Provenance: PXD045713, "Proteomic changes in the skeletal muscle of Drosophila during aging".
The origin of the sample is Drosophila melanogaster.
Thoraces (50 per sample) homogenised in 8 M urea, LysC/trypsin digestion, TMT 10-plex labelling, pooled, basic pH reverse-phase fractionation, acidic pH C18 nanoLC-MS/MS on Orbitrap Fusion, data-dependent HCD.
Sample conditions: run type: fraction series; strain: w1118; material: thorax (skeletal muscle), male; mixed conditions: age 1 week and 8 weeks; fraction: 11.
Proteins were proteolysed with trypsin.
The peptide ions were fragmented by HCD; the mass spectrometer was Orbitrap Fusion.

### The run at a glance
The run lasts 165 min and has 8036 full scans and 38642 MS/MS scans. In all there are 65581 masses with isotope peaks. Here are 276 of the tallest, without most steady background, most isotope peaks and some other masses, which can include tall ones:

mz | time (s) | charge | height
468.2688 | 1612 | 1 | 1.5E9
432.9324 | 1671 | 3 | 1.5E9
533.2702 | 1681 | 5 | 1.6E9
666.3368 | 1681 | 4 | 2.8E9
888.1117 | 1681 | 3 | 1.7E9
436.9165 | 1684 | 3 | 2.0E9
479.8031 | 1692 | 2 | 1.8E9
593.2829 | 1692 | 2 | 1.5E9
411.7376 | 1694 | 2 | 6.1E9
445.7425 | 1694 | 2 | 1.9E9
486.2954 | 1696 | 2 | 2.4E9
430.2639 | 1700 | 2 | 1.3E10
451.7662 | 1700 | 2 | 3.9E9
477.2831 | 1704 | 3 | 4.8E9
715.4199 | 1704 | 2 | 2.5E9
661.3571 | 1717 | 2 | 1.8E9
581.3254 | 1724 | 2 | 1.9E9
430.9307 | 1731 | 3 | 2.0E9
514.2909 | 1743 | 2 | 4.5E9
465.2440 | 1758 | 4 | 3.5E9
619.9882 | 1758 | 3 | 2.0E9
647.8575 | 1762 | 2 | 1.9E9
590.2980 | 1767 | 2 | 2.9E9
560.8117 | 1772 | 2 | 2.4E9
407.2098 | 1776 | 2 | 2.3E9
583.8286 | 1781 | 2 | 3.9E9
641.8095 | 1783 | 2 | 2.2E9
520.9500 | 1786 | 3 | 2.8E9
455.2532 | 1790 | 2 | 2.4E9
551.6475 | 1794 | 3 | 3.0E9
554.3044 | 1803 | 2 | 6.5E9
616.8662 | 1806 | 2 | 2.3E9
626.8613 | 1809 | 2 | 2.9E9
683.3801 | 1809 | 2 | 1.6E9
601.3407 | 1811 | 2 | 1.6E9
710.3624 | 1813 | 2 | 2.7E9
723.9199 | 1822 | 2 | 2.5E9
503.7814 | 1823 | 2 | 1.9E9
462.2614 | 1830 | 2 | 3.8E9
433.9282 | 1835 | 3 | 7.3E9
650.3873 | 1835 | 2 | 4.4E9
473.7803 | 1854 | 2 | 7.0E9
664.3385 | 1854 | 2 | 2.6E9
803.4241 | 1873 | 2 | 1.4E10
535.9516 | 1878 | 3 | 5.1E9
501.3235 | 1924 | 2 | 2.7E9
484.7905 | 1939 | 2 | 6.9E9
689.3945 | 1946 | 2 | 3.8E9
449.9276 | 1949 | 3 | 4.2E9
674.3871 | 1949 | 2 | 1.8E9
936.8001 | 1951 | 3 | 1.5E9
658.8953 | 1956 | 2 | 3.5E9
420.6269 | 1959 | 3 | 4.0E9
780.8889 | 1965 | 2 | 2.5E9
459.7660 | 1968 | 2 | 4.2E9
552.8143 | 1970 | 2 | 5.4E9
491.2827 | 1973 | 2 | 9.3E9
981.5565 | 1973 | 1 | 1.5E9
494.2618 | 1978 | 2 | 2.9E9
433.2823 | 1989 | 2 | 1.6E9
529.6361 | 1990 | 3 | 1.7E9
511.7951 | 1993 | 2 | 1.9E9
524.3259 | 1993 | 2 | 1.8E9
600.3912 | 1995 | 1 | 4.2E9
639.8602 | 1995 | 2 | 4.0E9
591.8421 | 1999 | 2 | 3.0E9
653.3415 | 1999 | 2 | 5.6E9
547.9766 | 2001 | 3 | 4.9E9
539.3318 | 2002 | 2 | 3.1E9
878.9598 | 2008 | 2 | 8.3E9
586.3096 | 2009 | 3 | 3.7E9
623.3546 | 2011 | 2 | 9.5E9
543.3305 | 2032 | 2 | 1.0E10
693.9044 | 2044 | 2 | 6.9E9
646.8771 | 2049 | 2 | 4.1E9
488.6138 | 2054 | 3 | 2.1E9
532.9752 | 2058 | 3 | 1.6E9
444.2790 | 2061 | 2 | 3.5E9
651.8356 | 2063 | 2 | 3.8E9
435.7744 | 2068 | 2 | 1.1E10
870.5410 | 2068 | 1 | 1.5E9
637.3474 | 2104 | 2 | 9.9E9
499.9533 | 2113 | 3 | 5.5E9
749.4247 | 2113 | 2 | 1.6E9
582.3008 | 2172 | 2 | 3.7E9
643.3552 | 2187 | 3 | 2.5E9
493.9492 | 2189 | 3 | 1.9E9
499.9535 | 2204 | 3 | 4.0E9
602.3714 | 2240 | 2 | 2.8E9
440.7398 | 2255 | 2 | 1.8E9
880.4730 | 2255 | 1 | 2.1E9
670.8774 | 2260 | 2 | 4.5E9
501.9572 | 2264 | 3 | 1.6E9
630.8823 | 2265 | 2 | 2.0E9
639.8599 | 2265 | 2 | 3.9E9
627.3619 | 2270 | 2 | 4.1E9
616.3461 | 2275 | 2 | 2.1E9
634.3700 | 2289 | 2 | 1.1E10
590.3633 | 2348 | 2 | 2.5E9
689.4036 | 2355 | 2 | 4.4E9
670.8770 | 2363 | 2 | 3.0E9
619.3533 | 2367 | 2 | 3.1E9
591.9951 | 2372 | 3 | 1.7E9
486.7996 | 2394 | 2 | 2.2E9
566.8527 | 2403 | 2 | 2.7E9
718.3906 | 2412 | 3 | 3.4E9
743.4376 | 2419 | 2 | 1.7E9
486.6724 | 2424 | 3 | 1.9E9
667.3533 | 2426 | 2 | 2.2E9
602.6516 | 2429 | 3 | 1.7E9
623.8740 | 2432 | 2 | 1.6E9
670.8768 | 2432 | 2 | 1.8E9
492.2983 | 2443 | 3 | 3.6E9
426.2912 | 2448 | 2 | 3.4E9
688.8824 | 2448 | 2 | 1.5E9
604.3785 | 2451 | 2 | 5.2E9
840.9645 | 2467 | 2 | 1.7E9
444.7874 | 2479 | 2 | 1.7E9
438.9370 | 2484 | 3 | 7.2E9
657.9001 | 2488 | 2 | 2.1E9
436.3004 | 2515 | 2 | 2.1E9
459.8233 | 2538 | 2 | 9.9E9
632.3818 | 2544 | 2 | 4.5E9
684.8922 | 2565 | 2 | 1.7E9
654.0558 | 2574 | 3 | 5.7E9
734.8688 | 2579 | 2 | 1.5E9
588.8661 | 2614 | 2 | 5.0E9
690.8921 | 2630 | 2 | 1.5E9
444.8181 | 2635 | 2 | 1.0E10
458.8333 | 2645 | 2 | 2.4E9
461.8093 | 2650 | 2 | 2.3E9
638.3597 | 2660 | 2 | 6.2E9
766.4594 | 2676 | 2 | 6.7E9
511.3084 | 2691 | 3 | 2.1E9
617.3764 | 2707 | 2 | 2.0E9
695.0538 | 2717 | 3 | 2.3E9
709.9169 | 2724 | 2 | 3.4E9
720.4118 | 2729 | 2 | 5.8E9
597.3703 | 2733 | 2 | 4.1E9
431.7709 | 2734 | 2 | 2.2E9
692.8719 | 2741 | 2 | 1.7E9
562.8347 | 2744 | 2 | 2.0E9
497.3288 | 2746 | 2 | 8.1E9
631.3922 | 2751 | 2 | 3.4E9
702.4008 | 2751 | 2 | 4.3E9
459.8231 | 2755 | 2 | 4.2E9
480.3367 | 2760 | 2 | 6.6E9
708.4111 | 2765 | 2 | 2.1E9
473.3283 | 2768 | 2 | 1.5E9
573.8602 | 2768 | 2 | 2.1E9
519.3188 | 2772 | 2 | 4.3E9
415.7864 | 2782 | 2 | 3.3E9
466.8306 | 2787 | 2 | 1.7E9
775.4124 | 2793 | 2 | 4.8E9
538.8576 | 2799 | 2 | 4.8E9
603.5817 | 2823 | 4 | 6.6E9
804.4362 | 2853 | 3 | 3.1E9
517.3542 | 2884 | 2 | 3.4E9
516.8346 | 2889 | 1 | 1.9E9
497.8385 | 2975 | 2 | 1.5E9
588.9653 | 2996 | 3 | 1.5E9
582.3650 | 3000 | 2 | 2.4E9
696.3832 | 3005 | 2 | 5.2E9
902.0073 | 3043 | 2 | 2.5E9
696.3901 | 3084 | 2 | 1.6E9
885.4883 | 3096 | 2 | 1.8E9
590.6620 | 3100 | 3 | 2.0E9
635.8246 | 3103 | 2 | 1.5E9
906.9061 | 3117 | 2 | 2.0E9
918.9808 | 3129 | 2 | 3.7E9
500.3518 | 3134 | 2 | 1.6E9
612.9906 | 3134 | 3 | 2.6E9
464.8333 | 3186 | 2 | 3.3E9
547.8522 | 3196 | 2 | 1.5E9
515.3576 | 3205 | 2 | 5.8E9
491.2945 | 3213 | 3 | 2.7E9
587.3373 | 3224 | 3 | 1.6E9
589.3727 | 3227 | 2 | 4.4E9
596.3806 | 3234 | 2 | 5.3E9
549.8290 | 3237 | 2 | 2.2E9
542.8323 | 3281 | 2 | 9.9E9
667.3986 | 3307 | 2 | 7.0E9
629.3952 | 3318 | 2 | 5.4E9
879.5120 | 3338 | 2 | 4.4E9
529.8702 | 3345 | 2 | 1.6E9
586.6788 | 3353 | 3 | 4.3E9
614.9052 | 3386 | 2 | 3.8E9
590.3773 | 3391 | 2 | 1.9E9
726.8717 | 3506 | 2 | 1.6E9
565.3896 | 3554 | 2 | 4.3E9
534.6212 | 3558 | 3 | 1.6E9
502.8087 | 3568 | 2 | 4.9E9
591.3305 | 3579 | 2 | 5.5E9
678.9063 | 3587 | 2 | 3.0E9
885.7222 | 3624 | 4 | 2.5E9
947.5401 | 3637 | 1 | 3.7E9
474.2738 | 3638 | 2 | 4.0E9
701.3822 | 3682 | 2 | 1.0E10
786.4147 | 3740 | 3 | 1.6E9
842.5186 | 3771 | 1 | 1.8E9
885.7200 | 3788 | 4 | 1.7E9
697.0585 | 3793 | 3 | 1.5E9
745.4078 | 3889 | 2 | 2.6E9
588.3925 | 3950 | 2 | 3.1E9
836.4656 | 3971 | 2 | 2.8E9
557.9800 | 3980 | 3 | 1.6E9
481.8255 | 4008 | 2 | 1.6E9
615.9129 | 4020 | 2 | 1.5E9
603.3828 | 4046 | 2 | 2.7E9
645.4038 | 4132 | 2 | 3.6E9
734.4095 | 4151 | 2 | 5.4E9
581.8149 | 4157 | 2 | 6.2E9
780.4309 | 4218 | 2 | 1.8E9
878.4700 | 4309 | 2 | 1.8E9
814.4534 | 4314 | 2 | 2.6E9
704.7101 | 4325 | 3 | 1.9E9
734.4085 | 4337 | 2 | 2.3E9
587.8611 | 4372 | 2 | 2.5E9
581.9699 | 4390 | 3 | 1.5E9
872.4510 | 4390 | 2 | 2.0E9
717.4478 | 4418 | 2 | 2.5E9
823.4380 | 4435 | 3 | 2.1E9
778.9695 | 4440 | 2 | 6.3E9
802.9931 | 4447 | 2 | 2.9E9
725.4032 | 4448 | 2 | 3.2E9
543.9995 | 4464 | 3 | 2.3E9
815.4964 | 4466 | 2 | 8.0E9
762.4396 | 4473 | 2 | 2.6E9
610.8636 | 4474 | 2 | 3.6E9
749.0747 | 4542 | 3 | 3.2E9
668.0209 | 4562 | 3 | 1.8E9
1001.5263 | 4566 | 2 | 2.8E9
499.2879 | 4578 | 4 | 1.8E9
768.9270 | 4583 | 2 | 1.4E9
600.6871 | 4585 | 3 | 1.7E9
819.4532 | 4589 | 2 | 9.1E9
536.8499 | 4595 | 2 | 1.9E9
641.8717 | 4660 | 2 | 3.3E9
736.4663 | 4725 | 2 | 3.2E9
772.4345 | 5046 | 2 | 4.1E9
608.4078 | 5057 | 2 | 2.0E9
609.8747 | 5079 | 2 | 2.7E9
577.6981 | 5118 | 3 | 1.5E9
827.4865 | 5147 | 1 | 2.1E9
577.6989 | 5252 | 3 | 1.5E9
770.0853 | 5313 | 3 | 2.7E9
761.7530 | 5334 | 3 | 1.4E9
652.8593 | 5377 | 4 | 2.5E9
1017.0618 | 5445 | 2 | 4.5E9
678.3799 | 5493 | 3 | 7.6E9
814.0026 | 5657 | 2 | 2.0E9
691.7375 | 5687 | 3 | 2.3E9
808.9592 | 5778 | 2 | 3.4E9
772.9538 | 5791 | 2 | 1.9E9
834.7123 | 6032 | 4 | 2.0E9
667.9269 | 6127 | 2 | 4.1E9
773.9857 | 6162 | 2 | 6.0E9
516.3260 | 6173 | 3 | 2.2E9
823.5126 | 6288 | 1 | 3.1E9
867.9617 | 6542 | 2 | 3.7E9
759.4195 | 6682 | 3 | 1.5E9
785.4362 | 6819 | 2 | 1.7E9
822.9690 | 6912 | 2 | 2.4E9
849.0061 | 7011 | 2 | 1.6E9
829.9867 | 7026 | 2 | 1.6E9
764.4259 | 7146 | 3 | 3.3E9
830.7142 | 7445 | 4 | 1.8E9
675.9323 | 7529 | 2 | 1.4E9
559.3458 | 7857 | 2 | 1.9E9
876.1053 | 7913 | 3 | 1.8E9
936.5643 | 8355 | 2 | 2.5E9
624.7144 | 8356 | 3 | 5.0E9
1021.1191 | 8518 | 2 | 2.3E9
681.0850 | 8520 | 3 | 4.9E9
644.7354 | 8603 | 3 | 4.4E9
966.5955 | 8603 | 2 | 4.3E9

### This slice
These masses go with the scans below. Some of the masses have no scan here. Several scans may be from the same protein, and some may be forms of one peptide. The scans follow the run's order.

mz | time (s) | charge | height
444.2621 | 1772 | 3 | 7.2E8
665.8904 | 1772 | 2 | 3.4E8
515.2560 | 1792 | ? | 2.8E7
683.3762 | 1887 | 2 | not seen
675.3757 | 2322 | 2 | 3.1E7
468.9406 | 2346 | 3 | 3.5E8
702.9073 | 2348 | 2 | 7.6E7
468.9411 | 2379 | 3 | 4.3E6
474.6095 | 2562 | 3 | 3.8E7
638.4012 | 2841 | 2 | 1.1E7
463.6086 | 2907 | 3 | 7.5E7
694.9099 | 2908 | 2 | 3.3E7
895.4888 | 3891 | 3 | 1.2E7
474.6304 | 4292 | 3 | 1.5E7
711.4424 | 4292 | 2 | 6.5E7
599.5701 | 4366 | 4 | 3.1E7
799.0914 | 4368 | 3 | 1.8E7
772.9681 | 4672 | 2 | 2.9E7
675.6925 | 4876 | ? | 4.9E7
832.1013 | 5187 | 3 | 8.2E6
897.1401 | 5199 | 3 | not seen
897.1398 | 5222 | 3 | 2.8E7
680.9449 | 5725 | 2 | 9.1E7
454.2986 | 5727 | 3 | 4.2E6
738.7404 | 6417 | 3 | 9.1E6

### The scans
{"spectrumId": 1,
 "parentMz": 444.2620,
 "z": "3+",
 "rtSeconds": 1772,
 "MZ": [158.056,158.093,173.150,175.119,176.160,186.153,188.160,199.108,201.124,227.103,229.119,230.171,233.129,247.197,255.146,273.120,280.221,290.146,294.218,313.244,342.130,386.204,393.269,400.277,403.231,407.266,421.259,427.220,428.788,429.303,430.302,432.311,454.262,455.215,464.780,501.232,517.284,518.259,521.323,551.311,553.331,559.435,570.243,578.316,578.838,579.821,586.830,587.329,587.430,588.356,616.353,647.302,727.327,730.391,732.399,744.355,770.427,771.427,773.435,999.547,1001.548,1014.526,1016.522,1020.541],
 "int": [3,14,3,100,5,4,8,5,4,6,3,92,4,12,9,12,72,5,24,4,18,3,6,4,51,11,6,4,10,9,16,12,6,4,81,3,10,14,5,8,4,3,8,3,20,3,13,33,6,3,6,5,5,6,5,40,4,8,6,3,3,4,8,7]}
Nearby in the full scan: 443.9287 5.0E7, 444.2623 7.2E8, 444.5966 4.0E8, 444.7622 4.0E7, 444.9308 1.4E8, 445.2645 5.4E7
Top hit: [TMT6plex]-K[TMT6plex]PEDLDR
Probability correct: 99%
Source protein: RE30975p (CG16787, Q8SYW2)
Fragment annotation: 175.119 = y1, 230.171 = intact tag, 464.780 = b4++, 403.231 = y3, 744.355 = y6, 294.218 = b1++, 578.838 = b6++, 342.130 = int(PED), 518.259 = y4, 158.093 = y1-NH3, 273.120 = y2-NH3, 407.266 = b3++, 570.243 = int(PEDLD), 227.103 = int(PE), 587.430 = b1, 521.323 = b5++, 647.302 = y5, 199.108 = int(PE-CO), 727.327 = y6-NH3, 290.146 = y2, 455.215 = int(PEDL), 201.124 = int(DL-CO), 559.435 = a1, 229.119 = int(DL), 501.232 = y4-NH3, 386.204 = y3-NH3

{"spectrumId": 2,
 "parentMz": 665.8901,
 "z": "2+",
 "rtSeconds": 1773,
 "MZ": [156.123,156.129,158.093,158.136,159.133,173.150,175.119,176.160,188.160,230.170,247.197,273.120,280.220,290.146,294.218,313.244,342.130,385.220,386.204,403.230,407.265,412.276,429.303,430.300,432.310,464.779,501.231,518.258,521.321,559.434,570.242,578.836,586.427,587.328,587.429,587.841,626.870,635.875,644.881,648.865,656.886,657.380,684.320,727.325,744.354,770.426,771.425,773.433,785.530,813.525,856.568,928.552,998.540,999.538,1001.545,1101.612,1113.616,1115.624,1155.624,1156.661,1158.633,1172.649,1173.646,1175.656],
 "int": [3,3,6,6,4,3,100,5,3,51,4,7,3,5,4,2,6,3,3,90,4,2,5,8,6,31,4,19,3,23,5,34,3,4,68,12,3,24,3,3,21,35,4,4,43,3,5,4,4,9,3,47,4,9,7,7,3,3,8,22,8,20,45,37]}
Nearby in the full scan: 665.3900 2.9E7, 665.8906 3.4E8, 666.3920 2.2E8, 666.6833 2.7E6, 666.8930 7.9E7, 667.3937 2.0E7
The same neutral mass as scan 1, at another charge and at about the same time. Recurring here: scan 1's b4++, b5++, b6++, y1, y2, y3, y4 and y6.
Top hit: [TMT6plex]-K[TMT6plex]PEDLDR
Probability correct: 99%
Source protein: RE30975p (CG16787, Q8SYW2)
Fragment annotation: 175.119 = y1, 403.230 = y3, 587.429 = b1, 230.170 = intact tag, 928.552 = b4, 744.354 = y6, 657.380 = parent-NH3++, 578.836 = b6++, 464.779 = b4++, 559.434 = a1, 1156.661 = b6, 656.886 = parent-H2O++, 518.258 = y4, 813.525 = b3, 273.120 = y2-NH3, 158.093 = y1-NH3, 342.130 = int(PED), 290.146 = y2, 570.242 = int(PEDLD), 727.325 = y6-NH3, 785.530 = a3, 501.231 = y4-NH3, 385.220 = y3-H2O, 386.204 = y3-NH3, 521.321 = b5++

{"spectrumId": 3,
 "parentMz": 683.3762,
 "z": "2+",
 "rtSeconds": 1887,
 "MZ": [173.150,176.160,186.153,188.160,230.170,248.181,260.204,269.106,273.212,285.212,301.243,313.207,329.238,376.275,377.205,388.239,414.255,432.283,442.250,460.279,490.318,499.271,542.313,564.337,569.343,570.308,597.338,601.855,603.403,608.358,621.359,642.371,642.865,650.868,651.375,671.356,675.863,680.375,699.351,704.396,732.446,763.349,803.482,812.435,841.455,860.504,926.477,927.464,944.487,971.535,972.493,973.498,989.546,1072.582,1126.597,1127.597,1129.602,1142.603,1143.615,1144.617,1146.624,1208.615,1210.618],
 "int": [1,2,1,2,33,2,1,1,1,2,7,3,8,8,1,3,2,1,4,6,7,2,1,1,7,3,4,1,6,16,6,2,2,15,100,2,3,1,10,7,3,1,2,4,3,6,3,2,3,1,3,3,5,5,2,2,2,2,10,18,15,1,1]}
Top hit: [TMT6plex]-M[Oxidation]EGAEINK[TMT6plex]
Probability correct: 90%
Source protein: Kinesin-like protein Klp10A (Klp10A, Q960Z0)
Fragment annotation: 651.375 = parent-CH4SO++, 230.170 = intact tag, 699.351 = b5-CH4SO, 376.275 = y1, 490.318 = y2, 860.504 = y6, 603.403 = y3, 989.546 = y7, 812.435 = b6-CH4SO, 442.250 = b2-CH4SO, 570.308 = b4-CH4SO, 732.446 = y4, 926.477 = b7-CH4SO, 499.271 = b3-CH4SO, 803.482 = y5, 763.349 = b5, 377.205 = b1, 971.535 = y7-H2O

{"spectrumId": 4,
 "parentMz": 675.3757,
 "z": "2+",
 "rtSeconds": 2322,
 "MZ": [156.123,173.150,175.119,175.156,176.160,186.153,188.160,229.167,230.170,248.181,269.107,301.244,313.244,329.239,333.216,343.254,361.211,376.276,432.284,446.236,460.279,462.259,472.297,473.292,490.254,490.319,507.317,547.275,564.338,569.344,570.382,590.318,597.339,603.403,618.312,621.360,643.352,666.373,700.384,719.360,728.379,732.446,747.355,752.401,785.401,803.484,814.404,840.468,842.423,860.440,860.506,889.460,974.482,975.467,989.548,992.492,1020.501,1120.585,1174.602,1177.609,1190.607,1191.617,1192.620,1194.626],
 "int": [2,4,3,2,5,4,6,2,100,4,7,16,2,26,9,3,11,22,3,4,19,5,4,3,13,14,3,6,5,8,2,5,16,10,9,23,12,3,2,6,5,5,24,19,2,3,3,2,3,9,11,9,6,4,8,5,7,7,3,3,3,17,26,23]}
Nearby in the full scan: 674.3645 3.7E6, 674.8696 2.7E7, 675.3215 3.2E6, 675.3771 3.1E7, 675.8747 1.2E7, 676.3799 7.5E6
Relative to scan 3, this peptide measures about 16.00 Da lighter. The peaks in common include scan 3's y1, y2, y3, y4, y5, y6 and y7. Shifted by that mass: scan 3's b1 to 361.211, b5 to 747.355.
Top hit: [TMT6plex]-MEGAEINK[TMT6plex]
Probability correct: 99%
Source protein: Kinesin-like protein Klp10A (Klp10A, Q960Z0)
Fragment annotation: 230.170 = intact tag, 747.355 = b5, 376.276 = y1, 490.319 = y2, 490.254 = b2, 361.211 = b1, 860.506 = y6, 603.403 = y3, 618.312 = b4, 860.440 = b6, 333.216 = a1, 989.548 = y7, 547.275 = b3, 974.482 = b7, 719.360 = a5, 732.446 = y4, 462.259 = a2, 590.318 = a4, 803.484 = y5, 842.423 = b6-H2O, 666.373 = parent-H2O++, 473.292 = y2-NH3

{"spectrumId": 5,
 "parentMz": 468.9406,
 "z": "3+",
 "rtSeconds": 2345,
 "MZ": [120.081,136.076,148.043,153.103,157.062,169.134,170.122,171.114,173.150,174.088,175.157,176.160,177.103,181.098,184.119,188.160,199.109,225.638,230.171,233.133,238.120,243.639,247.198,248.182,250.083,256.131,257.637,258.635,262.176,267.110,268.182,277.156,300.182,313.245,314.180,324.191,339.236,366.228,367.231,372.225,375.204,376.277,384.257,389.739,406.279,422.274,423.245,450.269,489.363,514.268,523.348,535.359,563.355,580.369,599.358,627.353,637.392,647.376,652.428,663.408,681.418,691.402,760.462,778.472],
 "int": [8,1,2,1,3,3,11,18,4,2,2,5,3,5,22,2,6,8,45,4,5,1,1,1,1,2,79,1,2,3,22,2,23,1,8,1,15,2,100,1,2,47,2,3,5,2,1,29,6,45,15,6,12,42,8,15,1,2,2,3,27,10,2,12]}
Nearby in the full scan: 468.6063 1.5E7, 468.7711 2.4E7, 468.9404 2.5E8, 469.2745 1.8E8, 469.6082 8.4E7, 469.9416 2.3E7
Top hit: [TMT6plex]-HM[Oxidation]LPTGFK[TMT6plex]
Probability correct: 99%
Source protein: Large ribosomal subunit protein eL32 (RpL32, P04359)
Fragment annotation: 367.231 = b1, 257.637 = b2++, 376.277 = y1, 514.268 = b2, 230.171 = intact tag, 580.369 = y3, 450.269 = b2-CH4SO, 681.418 = y4, 184.119 = b1++, 171.114 = int(PT-CO), 627.353 = b3, 523.348 = y2, 339.236 = a1, 778.472 = y5, 563.355 = b3-CH4SO, 599.358 = a3, 120.081 = immonium F, 314.180 = b3++, 199.109 = int(PT), 181.098 = int(PT-H2O), 238.120 = int(PTG-H2O), 389.739 = y5++, 663.408 = y4-H2O, 760.462 = y5-H2O, 256.131 = int(PTG), 262.176 = y2++

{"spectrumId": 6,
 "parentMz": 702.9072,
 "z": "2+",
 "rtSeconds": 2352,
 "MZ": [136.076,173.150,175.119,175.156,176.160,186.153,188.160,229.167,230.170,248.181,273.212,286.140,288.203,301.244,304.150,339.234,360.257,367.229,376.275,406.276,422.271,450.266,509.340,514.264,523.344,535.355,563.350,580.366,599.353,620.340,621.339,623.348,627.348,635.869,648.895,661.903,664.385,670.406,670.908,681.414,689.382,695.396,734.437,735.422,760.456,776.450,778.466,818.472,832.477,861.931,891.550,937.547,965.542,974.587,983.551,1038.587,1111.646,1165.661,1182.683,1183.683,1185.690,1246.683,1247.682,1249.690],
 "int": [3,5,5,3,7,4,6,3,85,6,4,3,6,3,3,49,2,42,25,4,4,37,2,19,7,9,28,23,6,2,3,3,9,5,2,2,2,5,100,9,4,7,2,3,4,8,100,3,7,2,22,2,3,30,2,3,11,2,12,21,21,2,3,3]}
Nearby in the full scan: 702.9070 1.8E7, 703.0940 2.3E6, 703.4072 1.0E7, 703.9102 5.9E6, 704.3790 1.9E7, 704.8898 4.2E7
The same neutral mass as scan 5, at another charge and at about the same time. Shared peaks include that scan's b1, b2, b3, y1, y2, y3, y4 and y5.
Top hit: [TMT6plex]-HM[Oxidation]LPTGFK[TMT6plex]
Probability correct: 99%
Source protein: Large ribosomal subunit protein eL32 (RpL32, P04359)
Fragment annotation: 778.466 = y5, 670.908 = parent-CH4SO++, 230.170 = intact tag, 339.234 = a1, 367.229 = b1, 450.266 = b2-CH4SO, 974.587 = y7-CH4SO, 563.350 = b3-CH4SO, 376.275 = y1, 580.366 = y3, 891.550 = y6, 514.264 = b2, 681.414 = y4, 627.348 = b3, 523.344 = y2, 599.353 = a3, 760.456 = y5-H2O, 1038.587 = y7, 965.542 = b7-CH4SO, 818.472 = b6-CH4SO, 664.385 = y4-NH3

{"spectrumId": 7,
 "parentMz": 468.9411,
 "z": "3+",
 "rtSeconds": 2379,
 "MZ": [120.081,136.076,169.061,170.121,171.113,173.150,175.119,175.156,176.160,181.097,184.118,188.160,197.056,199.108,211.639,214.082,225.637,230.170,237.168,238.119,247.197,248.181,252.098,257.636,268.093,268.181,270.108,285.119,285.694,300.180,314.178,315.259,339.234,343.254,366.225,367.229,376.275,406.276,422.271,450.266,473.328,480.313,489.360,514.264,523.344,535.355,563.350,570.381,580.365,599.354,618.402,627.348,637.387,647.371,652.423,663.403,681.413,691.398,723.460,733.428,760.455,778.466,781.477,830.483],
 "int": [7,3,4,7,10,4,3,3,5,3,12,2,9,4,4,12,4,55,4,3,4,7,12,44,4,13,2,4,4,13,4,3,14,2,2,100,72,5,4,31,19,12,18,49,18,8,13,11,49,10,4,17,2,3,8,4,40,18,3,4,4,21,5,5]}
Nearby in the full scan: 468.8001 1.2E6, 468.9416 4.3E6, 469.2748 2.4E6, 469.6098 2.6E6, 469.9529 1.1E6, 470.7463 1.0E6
Same precursor as scan 5. Shared peaks include scan 5's b2++, b3, b3++, y1, y2, y3, y4 and y5.
Top hit: [TMT6plex]-HM[Oxidation]LPTGFK[TMT6plex]
Probability correct: 99%
Source protein: Large ribosomal subunit protein eL32 (RpL32, P04359)
Fragment annotation: 367.229 = b1, 376.275 = y1, 230.170 = intact tag, 580.365 = y3, 514.264 = b2, 257.636 = b2++, 681.413 = y4, 450.266 = b2-CH4SO, 778.466 = y5, 523.344 = y2, 627.348 = b3, 339.234 = a1, 563.350 = b3-CH4SO, 184.118 = b1++, 171.113 = int(PT-CO), 599.354 = a3, 120.081 = immonium F, 760.455 = y5-H2O, 199.108 = int(PT), 663.403 = y4-H2O, 314.178 = b3++, 181.097 = int(PT-H2O)

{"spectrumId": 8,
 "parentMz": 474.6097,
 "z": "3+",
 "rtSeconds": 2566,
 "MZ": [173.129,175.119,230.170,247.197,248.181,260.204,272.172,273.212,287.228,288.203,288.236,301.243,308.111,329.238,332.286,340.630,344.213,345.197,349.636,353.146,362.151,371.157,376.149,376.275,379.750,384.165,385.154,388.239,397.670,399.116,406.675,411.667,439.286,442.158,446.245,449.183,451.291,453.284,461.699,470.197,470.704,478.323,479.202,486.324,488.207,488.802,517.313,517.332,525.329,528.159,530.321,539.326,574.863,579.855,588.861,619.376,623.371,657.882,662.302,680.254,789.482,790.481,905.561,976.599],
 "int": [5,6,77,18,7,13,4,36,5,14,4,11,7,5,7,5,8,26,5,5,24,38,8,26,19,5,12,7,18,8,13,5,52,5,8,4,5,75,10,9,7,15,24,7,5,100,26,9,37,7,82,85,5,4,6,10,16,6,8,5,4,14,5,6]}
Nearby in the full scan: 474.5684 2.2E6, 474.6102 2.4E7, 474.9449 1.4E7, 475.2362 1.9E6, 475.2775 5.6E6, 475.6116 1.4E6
Top hit: not identified

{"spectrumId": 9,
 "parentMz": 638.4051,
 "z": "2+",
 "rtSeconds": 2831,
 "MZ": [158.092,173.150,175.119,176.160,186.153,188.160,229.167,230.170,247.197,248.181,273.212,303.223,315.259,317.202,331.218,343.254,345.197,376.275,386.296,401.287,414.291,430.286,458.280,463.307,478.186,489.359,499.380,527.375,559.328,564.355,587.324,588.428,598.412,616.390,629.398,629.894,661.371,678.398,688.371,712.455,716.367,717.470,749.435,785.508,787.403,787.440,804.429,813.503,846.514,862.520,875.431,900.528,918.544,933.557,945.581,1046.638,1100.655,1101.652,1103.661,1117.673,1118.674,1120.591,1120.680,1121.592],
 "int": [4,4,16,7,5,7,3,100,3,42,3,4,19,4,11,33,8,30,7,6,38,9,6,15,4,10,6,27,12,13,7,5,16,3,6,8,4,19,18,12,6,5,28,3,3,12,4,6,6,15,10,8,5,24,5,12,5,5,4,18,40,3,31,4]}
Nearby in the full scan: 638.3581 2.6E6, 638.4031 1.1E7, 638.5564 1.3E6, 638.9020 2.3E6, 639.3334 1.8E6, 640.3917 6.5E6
Top hit: [TMT6plex]-LALANTSK[TMT6plex]
Probability correct: 99%
Source protein: AT31826p (CG2224, Q8T8R5)
Fragment annotation: 230.170 = intact tag, 414.291 = b2, 343.254 = b1, 376.275 = y1, 749.435 = y5, 527.375 = b3, 933.557 = y7, 315.259 = a1, 678.398 = y4, 598.412 = b4, 862.520 = y6, 463.307 = y2, 564.355 = y3, 712.455 = b5, 900.528 = b7, 629.894 = parent-NH3++, 386.296 = a2, 813.503 = b6, 629.398 = parent-H2O++, 458.280 = y7-H2O++, 499.380 = a3, 661.371 = y4-NH3, 785.508 = a6
Likely co-fragmented peptide: [TMT6plex]-TVEEVIK[TMT6plex], charge 2, m/z 638.40; its peaks: 430.286 = b2, 489.359 = y2, 559.328 = b3, 588.428 = y3, 688.371 = b4, 717.470 = y4, 787.440 = b5, 846.514 = y5, 945.581 = y6

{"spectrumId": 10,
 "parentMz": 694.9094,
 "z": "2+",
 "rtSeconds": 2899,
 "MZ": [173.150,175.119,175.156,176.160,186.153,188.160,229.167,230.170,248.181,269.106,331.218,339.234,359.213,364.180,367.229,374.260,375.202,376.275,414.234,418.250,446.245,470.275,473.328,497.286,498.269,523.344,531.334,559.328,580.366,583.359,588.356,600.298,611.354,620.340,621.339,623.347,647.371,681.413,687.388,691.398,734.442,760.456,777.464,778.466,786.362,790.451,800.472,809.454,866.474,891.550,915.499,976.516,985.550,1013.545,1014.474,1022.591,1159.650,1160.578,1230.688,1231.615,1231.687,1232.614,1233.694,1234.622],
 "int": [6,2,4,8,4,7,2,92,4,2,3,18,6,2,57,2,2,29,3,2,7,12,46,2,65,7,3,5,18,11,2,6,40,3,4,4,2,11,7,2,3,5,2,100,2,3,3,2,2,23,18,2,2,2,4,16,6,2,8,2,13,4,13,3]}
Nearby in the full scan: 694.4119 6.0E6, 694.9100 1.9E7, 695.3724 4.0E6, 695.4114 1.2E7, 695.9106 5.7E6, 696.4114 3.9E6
Relative to scan 6, the neutral mass is about 16.00 Da lighter. The peaks in common include scan 6's b1, y1, y2, y3, y4, y5 and y6. Shifted by that mass: that scan's b2 to 498.269, b3 to 611.354, y7 to 1022.591.
Top hit: [TMT6plex]-HMLPTGFK[TMT6plex]
Probability correct: 99%
Source protein: Large ribosomal subunit protein eL32 (RpL32, P04359)
Fragment annotation: 778.466 = y5, 230.170 = intact tag, 498.269 = b2, 367.229 = b1, 611.354 = b3, 376.275 = y1, 891.550 = y6, 339.234 = a1, 580.366 = y3, 1022.591 = y7, 470.275 = a2, 681.413 = y4, 583.359 = a3, 523.344 = y2, 760.456 = y5-H2O, 866.474 = b6, 809.454 = b5, 1013.545 = b7, 985.550 = a7
Likely co-fragmented peptide: [TMT6plex]-ESIQLDPK[TMT6plex], charge 2, m/z 694.41; its peaks: 446.245 = b2, 473.328 = y2, 559.328 = b3, 588.356 = y3, 687.388 = b4, 800.472 = b5, 915.499 = b6

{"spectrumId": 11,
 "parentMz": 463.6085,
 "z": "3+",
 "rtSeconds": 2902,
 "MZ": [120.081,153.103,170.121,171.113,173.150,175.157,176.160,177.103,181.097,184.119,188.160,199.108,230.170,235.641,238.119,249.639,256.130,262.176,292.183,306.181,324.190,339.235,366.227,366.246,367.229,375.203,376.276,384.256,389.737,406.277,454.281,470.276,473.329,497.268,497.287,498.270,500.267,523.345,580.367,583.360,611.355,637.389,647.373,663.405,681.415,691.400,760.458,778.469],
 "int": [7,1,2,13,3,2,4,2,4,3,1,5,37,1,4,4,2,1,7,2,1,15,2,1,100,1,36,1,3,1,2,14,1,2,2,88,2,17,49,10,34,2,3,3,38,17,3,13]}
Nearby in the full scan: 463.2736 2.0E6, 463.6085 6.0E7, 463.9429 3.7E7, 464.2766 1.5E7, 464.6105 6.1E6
Same neutral mass as scan 10, at another charge and at about the same time. Recurring here: that scan's b1, b2, b3, y1, y2, y3, y4 and y5.
Top hit: [TMT6plex]-HMLPTGFK[TMT6plex]
Probability correct: 99%
Source protein: Large ribosomal subunit protein eL32 (RpL32, P04359)
Fragment annotation: 367.229 = b1, 498.270 = b2, 580.367 = y3, 681.415 = y4, 230.170 = intact tag, 376.276 = y1, 611.355 = b3, 523.345 = y2, 339.235 = a1, 470.276 = a2, 778.469 = y5, 171.113 = int(PT-CO), 583.360 = a3, 120.081 = immonium F, 199.108 = int(PT), 249.639 = b2++, 238.119 = int(PTG-H2O), 181.097 = int(PT-H2O), 663.405 = y4-H2O, 184.119 = b1++, 389.737 = y5++, 760.458 = y5-H2O, 306.181 = b3++, 256.130 = int(PTG), 262.176 = y2++

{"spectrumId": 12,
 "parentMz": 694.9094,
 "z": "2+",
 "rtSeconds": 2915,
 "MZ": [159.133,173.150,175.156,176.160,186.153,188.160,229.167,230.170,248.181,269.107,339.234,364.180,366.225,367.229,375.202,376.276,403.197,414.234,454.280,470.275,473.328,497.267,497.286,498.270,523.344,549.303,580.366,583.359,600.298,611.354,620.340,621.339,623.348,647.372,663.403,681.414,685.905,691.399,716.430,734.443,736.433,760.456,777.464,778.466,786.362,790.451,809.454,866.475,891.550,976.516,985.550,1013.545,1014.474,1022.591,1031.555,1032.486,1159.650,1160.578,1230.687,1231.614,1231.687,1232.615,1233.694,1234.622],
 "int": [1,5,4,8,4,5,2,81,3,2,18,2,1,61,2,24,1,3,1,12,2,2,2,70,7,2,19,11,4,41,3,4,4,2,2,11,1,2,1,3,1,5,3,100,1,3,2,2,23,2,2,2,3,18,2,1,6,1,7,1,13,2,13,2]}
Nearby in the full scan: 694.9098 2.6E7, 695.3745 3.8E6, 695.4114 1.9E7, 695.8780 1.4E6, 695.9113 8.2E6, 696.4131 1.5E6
Same precursor as scan 10 and at about the same time. Recurring here: that scan's b7, y1, y2, y3, y4, y5, y6 and y7.
Top hit: [TMT6plex]-HMLPTGFK[TMT6plex]
Probability correct: 99%
Source protein: Large ribosomal subunit protein eL32 (RpL32, P04359)
Fragment annotation: 778.466 = y5, 230.170 = intact tag, 498.270 = b2, 367.229 = b1, 611.354 = b3, 376.276 = y1, 891.550 = y6, 580.366 = y3, 1022.591 = y7, 339.234 = a1, 470.275 = a2, 681.414 = y4, 583.359 = a3, 523.344 = y2, 760.456 = y5-H2O, 866.475 = b6, 1013.545 = b7, 985.550 = a7, 809.454 = b5, 663.403 = y4-H2O, 403.197 = int(PTGF), 685.905 = parent-H2O++

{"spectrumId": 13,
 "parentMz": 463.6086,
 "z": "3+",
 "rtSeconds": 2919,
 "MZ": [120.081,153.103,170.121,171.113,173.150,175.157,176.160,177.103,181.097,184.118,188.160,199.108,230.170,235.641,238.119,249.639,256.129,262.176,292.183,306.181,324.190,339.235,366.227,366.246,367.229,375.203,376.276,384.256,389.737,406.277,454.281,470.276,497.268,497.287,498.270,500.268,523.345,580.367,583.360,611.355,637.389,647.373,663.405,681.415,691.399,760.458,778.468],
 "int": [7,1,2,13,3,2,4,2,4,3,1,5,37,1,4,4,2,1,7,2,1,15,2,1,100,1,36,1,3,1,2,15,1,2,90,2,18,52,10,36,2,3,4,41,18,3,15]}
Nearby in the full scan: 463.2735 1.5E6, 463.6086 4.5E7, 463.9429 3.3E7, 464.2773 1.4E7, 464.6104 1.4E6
Same neutral mass as scan 10, at another charge and at about the same time. Recurring here: that scan's b1, b2, b3, y1, y2, y3, y4 and y5.
Top hit: [TMT6plex]-HMLPTGFK[TMT6plex]
Probability correct: 99%
Source protein: Large ribosomal subunit protein eL32 (RpL32, P04359)
Fragment annotation: 367.229 = b1, 498.270 = b2, 580.367 = y3, 681.415 = y4, 230.170 = intact tag, 376.276 = y1, 611.355 = b3, 523.345 = y2, 339.235 = a1, 470.276 = a2, 778.468 = y5, 171.113 = int(PT-CO), 583.360 = a3, 120.081 = immonium F, 199.108 = int(PT), 249.639 = b2++, 663.405 = y4-H2O, 238.119 = int(PTG-H2O), 181.097 = int(PT-H2O), 389.737 = y5++, 184.118 = b1++, 760.458 = y5-H2O, 306.181 = b3++, 256.129 = int(PTG), 262.176 = y2++

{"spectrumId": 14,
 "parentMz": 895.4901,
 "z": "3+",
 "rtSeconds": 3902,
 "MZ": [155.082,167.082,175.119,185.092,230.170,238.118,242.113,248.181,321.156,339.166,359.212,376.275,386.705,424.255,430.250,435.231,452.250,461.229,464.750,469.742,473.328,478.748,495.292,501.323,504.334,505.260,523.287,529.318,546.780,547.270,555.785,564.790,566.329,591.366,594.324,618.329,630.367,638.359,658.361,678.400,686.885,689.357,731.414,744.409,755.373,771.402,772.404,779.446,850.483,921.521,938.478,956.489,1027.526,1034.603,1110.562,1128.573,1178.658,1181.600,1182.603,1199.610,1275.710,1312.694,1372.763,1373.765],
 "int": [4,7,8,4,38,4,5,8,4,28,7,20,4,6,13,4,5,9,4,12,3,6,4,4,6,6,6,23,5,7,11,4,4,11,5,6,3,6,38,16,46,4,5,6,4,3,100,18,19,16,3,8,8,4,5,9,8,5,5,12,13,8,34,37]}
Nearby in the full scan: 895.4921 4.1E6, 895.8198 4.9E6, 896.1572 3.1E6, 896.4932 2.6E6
Top hit: [TMT6plex]-EAVENPSATALPPGSLAATSSQK[TMT6plex]
Probability correct: 99%
Source protein: RE30975p (CG16787, Q8SYW2)
Fragment annotation: 772.404 = b5, 686.885 = y12++, 230.170 = intact tag, 658.361 = b4, 1373.765 = y12 M+1, 1372.763 = y12, 339.166 = int(PPGS), 529.318 = b3, 376.275 = y1, 850.483 = y6, 779.446 = y5, 678.400 = y4, 921.521 = y7, 1275.710 = y11, 430.250 = b2, 1199.610 = b10, 591.366 = y3, 1128.573 = b9, 1178.658 = y10, 956.489 = b7, 1027.526 = b8, 1312.694 = b11, 167.082 = int(PS-H2O), 359.212 = b1, 504.334 = y2, 744.409 = a5, 638.359 = y11++, 523.287 = int(PPGSLA), 242.113 = int(PGS), 1182.603 = b10-H2O M+1, 1181.600 = b10-H2O, 1110.562 = b9-H2O, 452.250 = int(PPGSL), 755.373 = b5-NH3, 1034.603 = y8, 185.092 = int(PS), 155.082 = int(PG), 501.323 = a3, 630.367 = a4, 938.478 = b7-H2O

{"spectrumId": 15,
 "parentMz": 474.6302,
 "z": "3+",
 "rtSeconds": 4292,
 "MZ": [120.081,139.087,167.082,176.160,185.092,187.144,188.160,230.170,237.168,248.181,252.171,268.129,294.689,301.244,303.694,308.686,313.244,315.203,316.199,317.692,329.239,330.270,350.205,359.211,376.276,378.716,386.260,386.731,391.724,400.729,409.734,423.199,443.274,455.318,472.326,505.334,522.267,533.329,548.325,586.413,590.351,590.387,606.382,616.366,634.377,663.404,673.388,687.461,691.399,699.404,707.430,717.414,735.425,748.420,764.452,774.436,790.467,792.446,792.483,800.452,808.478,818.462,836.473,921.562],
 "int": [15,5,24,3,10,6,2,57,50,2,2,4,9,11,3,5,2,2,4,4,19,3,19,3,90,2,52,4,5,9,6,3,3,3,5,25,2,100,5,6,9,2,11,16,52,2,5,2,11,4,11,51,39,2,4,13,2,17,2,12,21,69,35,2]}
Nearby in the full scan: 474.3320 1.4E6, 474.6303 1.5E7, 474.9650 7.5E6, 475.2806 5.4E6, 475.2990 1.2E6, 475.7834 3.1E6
Top hit: [TMT6plex]-VGFTTTIPK[TMT6plex]
Probability correct: 99%
Source protein: Neurexin-4 (Nrx-IV, Q94887)
Fragment annotation: 533.329 = b3, 376.276 = y1, 818.462 = b6-H2O, 230.170 = intact tag, 634.377 = b4, 386.260 = b2, 717.414 = b5-H2O, 237.168 = y2++, 735.425 = b5, 836.473 = b6, 505.334 = a3, 808.478 = a6, 329.239 = b1, 616.366 = b4-H2O, 120.081 = immonium F, 606.382 = a4, 301.244 = a1, 707.430 = a5, 586.413 = y3, 455.318 = y2-H2O, 687.461 = y4

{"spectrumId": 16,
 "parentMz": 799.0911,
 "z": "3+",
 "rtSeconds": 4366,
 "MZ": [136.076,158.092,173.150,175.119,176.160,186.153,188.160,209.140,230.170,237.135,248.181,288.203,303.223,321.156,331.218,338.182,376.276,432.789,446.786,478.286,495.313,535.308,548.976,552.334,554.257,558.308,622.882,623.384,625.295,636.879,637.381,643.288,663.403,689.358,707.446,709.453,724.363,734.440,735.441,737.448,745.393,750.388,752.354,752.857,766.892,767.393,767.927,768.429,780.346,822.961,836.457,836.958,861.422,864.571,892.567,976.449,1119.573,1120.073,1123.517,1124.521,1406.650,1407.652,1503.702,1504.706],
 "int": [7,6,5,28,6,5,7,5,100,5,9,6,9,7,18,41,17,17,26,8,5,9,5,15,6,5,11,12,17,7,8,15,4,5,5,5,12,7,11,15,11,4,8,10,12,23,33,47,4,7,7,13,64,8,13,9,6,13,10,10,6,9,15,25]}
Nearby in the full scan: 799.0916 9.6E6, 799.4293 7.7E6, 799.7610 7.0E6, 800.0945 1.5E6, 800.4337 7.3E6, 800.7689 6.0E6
Top hit: [TMT6plex]-TFGK[TMT6plex]PPWFDHVASEYR
Probability correct: 99%
Source protein: RE39339p (Pdpr, Q8MQN6)
Fragment annotation: 230.170 = intact tag, 861.422 = y7, 768.429 = b9++ M+1, 338.182 = y2, 767.927 = b9++, 175.119 = y1, 446.786 = b4++, 1504.706 = y12 M+1, 331.218 = b1, 625.295 = y5, 1503.702 = y12, 643.288 = int(PPWFD), 892.567 = b4, 836.958 = b10++ M+1, 724.363 = y6, 1124.521 = y9 M+1, 1123.517 = y9, 752.857 = y12++ M+1, 976.449 = y8, 1407.652 = y11 M+1, 303.223 = a1, 535.308 = b3, 752.354 = y12++, 637.381 = b7++ M+1, 864.571 = a4, 478.286 = b2, 636.879 = b7++, 136.076 = immonium Y, 836.457 = b10++, 321.156 = y2-NH3, 1406.650 = y11, 158.092 = y1-NH3, 554.257 = y4, 495.313 = b5++, 209.140 = int(HV-CO), 237.135 = int(HV), 780.346 = int(PPWFDH)

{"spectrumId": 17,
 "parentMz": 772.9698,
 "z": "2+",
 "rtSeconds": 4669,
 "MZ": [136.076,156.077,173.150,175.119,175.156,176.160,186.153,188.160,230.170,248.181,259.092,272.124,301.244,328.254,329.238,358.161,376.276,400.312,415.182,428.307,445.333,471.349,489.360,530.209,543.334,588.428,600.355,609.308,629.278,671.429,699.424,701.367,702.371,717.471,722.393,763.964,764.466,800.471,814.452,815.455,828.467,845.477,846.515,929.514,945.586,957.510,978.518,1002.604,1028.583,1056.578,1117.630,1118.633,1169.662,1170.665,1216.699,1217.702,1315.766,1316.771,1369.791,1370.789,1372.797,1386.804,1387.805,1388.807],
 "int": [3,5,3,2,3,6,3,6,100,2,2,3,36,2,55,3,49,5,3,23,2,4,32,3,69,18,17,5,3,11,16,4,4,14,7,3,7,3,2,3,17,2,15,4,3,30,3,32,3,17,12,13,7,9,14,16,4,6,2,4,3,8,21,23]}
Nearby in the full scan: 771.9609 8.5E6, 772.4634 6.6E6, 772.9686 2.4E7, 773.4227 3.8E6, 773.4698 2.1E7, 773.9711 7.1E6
Top hit: [TMT6plex]-VVDGVEEVLK[TMT6plex]
Probability correct: 99%
Source protein: Kinesin-like protein Klp10A (Klp10A, Q960Z0)
Fragment annotation: 230.170 = intact tag, 543.334 = b3, 329.238 = b1, 376.276 = y1, 301.244 = a1, 1002.604 = y7, 489.360 = y2, 957.510 = b7, 428.307 = b2, 588.428 = y3, 1056.578 = b8, 828.467 = b6, 600.355 = b4, 699.424 = b5, 1217.702 = y9 M+1, 846.515 = y5, 717.471 = y4, 1216.699 = y9, 1118.633 = y8 M+1, 1117.630 = y8, 671.429 = a5, 1170.665 = b9 M+1, 1169.662 = b9, 400.312 = a2, 929.514 = a7, 471.349 = y2-H2O, 763.964 = parent-H2O++, 272.124 = int(VDG), 945.586 = y6, 1028.583 = a8, 358.161 = int(VEE), 800.471 = a6, 415.182 = int(GVEE), 259.092 = int(EE)

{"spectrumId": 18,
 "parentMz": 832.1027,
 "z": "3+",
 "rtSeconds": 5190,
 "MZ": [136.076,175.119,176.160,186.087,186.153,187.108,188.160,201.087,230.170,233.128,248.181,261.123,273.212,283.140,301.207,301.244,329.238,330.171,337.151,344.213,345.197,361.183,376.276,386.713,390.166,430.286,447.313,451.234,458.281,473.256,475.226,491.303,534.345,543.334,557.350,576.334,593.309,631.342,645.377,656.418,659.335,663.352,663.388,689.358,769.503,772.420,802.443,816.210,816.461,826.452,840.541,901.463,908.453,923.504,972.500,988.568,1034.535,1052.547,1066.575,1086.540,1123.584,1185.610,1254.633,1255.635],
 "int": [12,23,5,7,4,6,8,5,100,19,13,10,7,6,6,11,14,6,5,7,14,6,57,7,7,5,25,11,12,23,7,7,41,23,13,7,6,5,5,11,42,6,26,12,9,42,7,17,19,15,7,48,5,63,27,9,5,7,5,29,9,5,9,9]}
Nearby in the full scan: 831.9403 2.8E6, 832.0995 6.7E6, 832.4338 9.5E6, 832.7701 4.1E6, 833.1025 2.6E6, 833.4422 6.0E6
Top hit: [TMT6plex]-NEWLEANVSVAEPYESAK[TMT6plex]
Probability correct: 99%
Source protein: LD24714p (Prp40, Q9VQK5)
Fragment annotation: 230.170 = intact tag, 923.504 = y6, 376.276 = y1, 901.463 = b5, 659.335 = b3, 772.420 = b4, 534.345 = y3, 1086.540 = b7, 972.500 = b6, 663.388 = y4, 447.313 = y2, 473.256 = b2, 233.128 = int(PY-CO), 826.452 = y5, 136.076 = immonium Y, 261.123 = int(PY), 1123.584 = y8, 1255.635 = b9-H2O M+1, 1254.633 = b9-H2O, 1052.547 = y7, 186.087 = int(AN), 344.213 = b1, 390.166 = int(EPY), 187.108 = int(VS), 1185.610 = b8, 645.377 = y4-H2O, 430.286 = y2-NH3, 631.342 = a3, 1034.535 = y7-H2O, 201.087 = int(EA)

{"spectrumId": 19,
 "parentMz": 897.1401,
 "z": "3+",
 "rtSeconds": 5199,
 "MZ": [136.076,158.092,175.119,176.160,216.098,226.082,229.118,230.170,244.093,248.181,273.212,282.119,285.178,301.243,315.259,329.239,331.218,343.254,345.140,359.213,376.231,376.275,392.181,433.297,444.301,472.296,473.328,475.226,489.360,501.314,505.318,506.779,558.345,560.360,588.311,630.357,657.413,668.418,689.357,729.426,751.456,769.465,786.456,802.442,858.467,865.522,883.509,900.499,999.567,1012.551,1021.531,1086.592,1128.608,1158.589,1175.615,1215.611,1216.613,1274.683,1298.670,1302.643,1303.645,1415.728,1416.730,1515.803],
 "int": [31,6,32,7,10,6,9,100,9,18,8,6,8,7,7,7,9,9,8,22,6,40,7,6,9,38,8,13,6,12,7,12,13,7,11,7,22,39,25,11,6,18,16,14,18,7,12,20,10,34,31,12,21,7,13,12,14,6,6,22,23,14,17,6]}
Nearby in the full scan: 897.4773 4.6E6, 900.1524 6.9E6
Top hit: [TMT6plex]-ELPVTNEYVLSGHYEVEVAGVR
Probability correct: 99%
Source protein: RE39339p (Pdpr, Q8MQN6)
Fragment annotation: 230.170 = intact tag, 668.418 = b4, 472.296 = b2, 1012.551 = b7, 175.119 = y1, 136.076 = immonium Y, 1021.531 = y9, 1303.645 = y12 M+1, 359.213 = b1, 1302.643 = y12, 769.465 = b5, 858.467 = y8, 1416.730 = y13 M+1, 1216.613 = y11 M+1, 1415.728 = y13, 1175.615 = b8, 1215.611 = y11, 501.314 = y5, 883.509 = b6, 729.426 = y7, 216.098 = int(TN), 244.093 = int(NE), 331.218 = a1, 229.118 = int(EV), 444.301 = a2, 345.140 = int(TNE), 392.181 = int(EYV), 1158.589 = y10, 630.357 = y6, 751.456 = b5-H2O, 158.092 = y1-NH3, 282.119 = int(SGH), 226.082 = int(NE-H2O), 1274.683 = b9

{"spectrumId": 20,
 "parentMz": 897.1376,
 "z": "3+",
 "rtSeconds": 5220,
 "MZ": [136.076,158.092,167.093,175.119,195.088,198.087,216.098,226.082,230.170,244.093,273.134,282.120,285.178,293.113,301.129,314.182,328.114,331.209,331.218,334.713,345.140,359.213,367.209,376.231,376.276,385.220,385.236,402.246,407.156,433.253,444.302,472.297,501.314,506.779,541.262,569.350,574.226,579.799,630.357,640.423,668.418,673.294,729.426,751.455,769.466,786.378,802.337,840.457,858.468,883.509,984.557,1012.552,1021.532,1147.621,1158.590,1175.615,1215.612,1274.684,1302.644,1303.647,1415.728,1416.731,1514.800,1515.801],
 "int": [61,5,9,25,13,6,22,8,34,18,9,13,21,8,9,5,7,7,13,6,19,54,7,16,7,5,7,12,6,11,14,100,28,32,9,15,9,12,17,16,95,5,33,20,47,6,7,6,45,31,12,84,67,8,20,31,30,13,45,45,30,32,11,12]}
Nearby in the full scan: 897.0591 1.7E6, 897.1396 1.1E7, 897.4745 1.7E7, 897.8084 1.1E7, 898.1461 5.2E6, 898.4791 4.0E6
The same precursor as scan 19 and at about the same time. Shared peaks include that scan's y6, y7, y8, y9, y10, y11, y12 and y13.
Top hit: [TMT6plex]-ELPVTNEYVLSGHYEVEVAGVR
Probability correct: 99%
Source protein: RE39339p (Pdpr, Q8MQN6)
Fragment annotation: 472.297 = b2, 668.418 = b4, 1012.552 = b7, 1021.532 = y9, 136.076 = immonium Y, 359.213 = b1, 769.466 = b5, 1303.647 = y12 M+1, 1302.644 = y12, 858.468 = y8, 230.170 = intact tag, 729.426 = y7, 1416.731 = y13 M+1, 1175.615 = b8, 883.509 = b6, 1415.728 = y13, 1215.612 = y11, 501.314 = y5, 175.119 = y1, 216.098 = int(TN), 1158.590 = y10, 751.455 = b5-H2O, 345.140 = int(TNE), 244.093 = int(NE), 630.357 = y6, 640.423 = a4, 569.350 = b3, 444.302 = a2, 282.120 = int(SGH), 331.218 = a1, 1274.684 = b9, 195.088 = int(GH), 1515.801 = y14 M+1, 984.557 = a7, 402.246 = y4, 579.799 = y10++, 1514.800 = y14, 541.262 = int(PVTNE), 301.129 = int(HY), 167.093 = int(GH-CO), 273.134 = int(HY-CO), 226.082 = int(NE-H2O), 293.113 = int(EY), 1147.621 = a8, 331.209 = y3, 198.087 = int(TN-H2O), 407.156 = int(NEY), 840.457 = y8-H2O, 314.182 = y3-NH3, 385.220 = y4-NH3, 158.092 = y1-NH3

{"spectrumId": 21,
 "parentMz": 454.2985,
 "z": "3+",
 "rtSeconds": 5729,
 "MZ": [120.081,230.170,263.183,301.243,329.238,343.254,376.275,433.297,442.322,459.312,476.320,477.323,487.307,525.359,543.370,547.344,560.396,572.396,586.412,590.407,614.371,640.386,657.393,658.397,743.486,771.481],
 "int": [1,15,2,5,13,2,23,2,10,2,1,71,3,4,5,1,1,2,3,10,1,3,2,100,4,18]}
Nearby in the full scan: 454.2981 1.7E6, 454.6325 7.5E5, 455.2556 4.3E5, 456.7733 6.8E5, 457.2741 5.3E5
Top hit: [TMT6plex]-VLTDLITK[TMT6plex]
Probability correct: 99%
Source protein: RE39339p (Pdpr, Q8MQN6)
Fragment annotation: 658.397 = b4, 477.323 = y2, 376.275 = y1, 771.481 = b5, 230.170 = intact tag, 329.238 = b1, 442.322 = b2, 590.407 = y3, 543.370 = b3, 301.243 = a1, 525.359 = b3-H2O, 743.486 = a5, 640.386 = b4-H2O, 572.396 = y3-H2O, 459.312 = y2-H2O

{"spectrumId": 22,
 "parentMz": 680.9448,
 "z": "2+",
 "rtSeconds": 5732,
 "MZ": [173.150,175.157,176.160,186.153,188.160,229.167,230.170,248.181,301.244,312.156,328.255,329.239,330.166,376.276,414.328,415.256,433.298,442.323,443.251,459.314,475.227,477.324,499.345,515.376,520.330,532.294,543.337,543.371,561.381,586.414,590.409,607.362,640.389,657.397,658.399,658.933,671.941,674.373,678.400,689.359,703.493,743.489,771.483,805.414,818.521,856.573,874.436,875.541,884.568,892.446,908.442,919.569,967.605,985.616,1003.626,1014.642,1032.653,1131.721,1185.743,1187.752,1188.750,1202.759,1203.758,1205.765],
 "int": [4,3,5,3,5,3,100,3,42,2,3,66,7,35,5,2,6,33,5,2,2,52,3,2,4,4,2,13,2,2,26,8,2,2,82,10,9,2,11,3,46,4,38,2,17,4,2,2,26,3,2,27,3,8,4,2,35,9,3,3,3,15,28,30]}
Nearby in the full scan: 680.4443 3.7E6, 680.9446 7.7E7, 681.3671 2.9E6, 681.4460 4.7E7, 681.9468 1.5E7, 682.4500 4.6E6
The same neutral mass as scan 21, at another charge and at about the same time. Shared peaks include that scan's b1, b2, b3, b4, b5, y1, y2 and y3.
Top hit: [TMT6plex]-VLTDLITK[TMT6plex]
Probability correct: 99%
Source protein: RE39339p (Pdpr, Q8MQN6)
Fragment annotation: 230.170 = intact tag, 658.399 = b4, 329.239 = b1, 477.324 = y2, 703.493 = y4, 301.244 = a1, 771.483 = b5, 1032.653 = y7, 376.276 = y1, 442.323 = b2, 919.569 = y6, 884.568 = b6, 590.409 = y3, 818.521 = y5, 543.371 = b3, 671.941 = parent-H2O++, 985.616 = b7, 330.166 = int(LTD), 414.328 = a2, 443.251 = int(LTDL), 743.489 = a5, 856.573 = a6, 967.605 = b7-H2O, 640.389 = b4-H2O, 515.376 = a3, 459.314 = y2-H2O, 312.156 = int(LTD-H2O), 1014.642 = y7-H2O

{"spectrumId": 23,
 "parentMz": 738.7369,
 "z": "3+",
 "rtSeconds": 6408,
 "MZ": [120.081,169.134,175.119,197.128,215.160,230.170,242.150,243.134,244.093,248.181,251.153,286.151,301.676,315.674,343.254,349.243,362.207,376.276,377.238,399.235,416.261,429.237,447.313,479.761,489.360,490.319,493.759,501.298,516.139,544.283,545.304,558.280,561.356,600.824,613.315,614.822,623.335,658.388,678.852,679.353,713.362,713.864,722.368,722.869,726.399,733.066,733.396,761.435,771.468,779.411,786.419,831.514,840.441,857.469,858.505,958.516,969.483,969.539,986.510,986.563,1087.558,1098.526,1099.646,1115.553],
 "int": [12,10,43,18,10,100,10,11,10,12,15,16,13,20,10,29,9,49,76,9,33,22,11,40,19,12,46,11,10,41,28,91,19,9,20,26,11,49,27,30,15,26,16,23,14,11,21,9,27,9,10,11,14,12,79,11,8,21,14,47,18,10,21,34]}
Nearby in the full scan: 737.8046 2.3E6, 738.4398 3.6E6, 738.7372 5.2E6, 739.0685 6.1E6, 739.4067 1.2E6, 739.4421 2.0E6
Top hit: [TMT6plex]-RDELNEELQSLLELQR
Probability correct: 99%
Source protein: Coiled-coil domain-containing protein 93 (fidipidine, A1ZAC7)
Fragment annotation: 230.170 = intact tag, 558.280 = b7++, 858.505 = y7, 377.238 = y6-H2O++, 658.388 = y5, 986.563 = y8, 493.759 = b6++, 175.119 = y1, 1115.553 = b7, 416.261 = y3, 679.353 = b9++ M+1, 545.304 = y4, 771.468 = y6, 678.852 = b9++, 614.822 = b8++, 722.869 = b10++ M+1, 429.237 = b5++, 733.396 = parent-NH3+++ M+1, 969.539 = y8-NH3, 1099.646 = y9, 315.674 = b3++, 613.315 = b3-NH3, 1087.558 = a7, 286.151 = y2-NH3, 722.368 = b10++, 713.362 = b10-H2O++, 251.153 = b2++, 986.510 = b6, 840.441 = b5-NH3, 726.399 = b4-NH3, 857.469 = b5, 733.066 = parent-NH3+++, 243.134 = int(EL), 958.516 = a6, 501.298 = b2, 242.150 = b2-H2O++, 244.093 = int(NE), 1098.526 = b7-NH3, 399.235 = y3-NH3, 969.483 = b6-NH3

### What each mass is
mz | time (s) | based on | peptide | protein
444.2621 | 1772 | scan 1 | [TMT6plex]-K[TMT6plex]PEDLDR | RE30975p (Q8SYW2)
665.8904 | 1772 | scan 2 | [TMT6plex]-K[TMT6plex]PEDLDR | RE30975p (Q8SYW2)
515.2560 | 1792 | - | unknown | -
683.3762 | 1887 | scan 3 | [TMT6plex]-M[Oxidation]EGAEINK[TMT6plex] | Klp10A
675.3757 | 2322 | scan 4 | [TMT6plex]-MEGAEINK[TMT6plex] | Klp10A
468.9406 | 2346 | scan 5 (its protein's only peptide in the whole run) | [TMT6plex]-HM[Oxidation]LPTGFK[TMT6plex] | RpL32 (rests on one peptide)
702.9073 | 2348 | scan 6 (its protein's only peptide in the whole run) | [TMT6plex]-HM[Oxidation]LPTGFK[TMT6plex] | RpL32 (rests on one peptide)
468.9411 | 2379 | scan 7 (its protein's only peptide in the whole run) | [TMT6plex]-HM[Oxidation]LPTGFK[TMT6plex] | RpL32 (rests on one peptide)
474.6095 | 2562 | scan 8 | unknown | -
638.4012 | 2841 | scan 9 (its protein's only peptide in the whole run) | [TMT6plex]-LALANTSK[TMT6plex] | AT31826p (Q8T8R5) (rests on one peptide)
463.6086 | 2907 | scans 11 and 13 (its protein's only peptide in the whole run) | [TMT6plex]-HMLPTGFK[TMT6plex] | RpL32 (rests on one peptide)
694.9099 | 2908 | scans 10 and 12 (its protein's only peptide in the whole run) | [TMT6plex]-HMLPTGFK[TMT6plex] | RpL32 (rests on one peptide)
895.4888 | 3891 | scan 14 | [TMT6plex]-EAVENPSATALPPGSLAATSSQK[TMT6plex] | RE30975p (Q8SYW2)
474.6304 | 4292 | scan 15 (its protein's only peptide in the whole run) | [TMT6plex]-VGFTTTIPK[TMT6plex] | Nrx-IV (rests on one peptide)
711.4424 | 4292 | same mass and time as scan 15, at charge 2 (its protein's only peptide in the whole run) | [TMT6plex]-VGFTTTIPK[TMT6plex] | Nrx-IV (rests on one peptide)
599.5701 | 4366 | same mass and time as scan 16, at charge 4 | [TMT6plex]-TFGK[TMT6plex]PPWFDHVASEYR | Pdpr
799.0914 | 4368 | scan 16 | [TMT6plex]-TFGK[TMT6plex]PPWFDHVASEYR | Pdpr
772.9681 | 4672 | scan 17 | [TMT6plex]-VVDGVEEVLK[TMT6plex] | Klp10A
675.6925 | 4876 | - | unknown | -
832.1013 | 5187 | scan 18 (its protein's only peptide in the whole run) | [TMT6plex]-NEWLEANVSVAEPYESAK[TMT6plex] | Prp40 (rests on one peptide)
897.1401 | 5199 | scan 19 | [TMT6plex]-ELPVTNEYVLSGHYEVEVAGVR | Pdpr
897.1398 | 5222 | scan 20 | [TMT6plex]-ELPVTNEYVLSGHYEVEVAGVR | Pdpr
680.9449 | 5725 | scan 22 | [TMT6plex]-VLTDLITK[TMT6plex] | Pdpr
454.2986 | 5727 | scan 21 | [TMT6plex]-VLTDLITK[TMT6plex] | Pdpr
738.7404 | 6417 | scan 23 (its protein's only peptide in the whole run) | [TMT6plex]-RDELNEELQSLLELQR | fidipidine (rests on one peptide)

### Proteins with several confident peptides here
- Scans 1, 2 and 14: 2 peptides of RE30975p (CG16787, Q8SYW2). These scans cover residues 78-84 and 227-249 of its 253 residues.
- Scans 3, 4 and 17: 2 peptides of Kinesin-like protein Klp10A (Klp10A, Q960Z0). These scans cover residues 458-467 and 533-540 of its 805 residues.
- Scans 16, 19, 20, 21 and 22: 3 peptides of RE39339p (Pdpr, Q8MQN6). These scans cover residues 425-432, 533-548 and 861-882 of its 939 residues.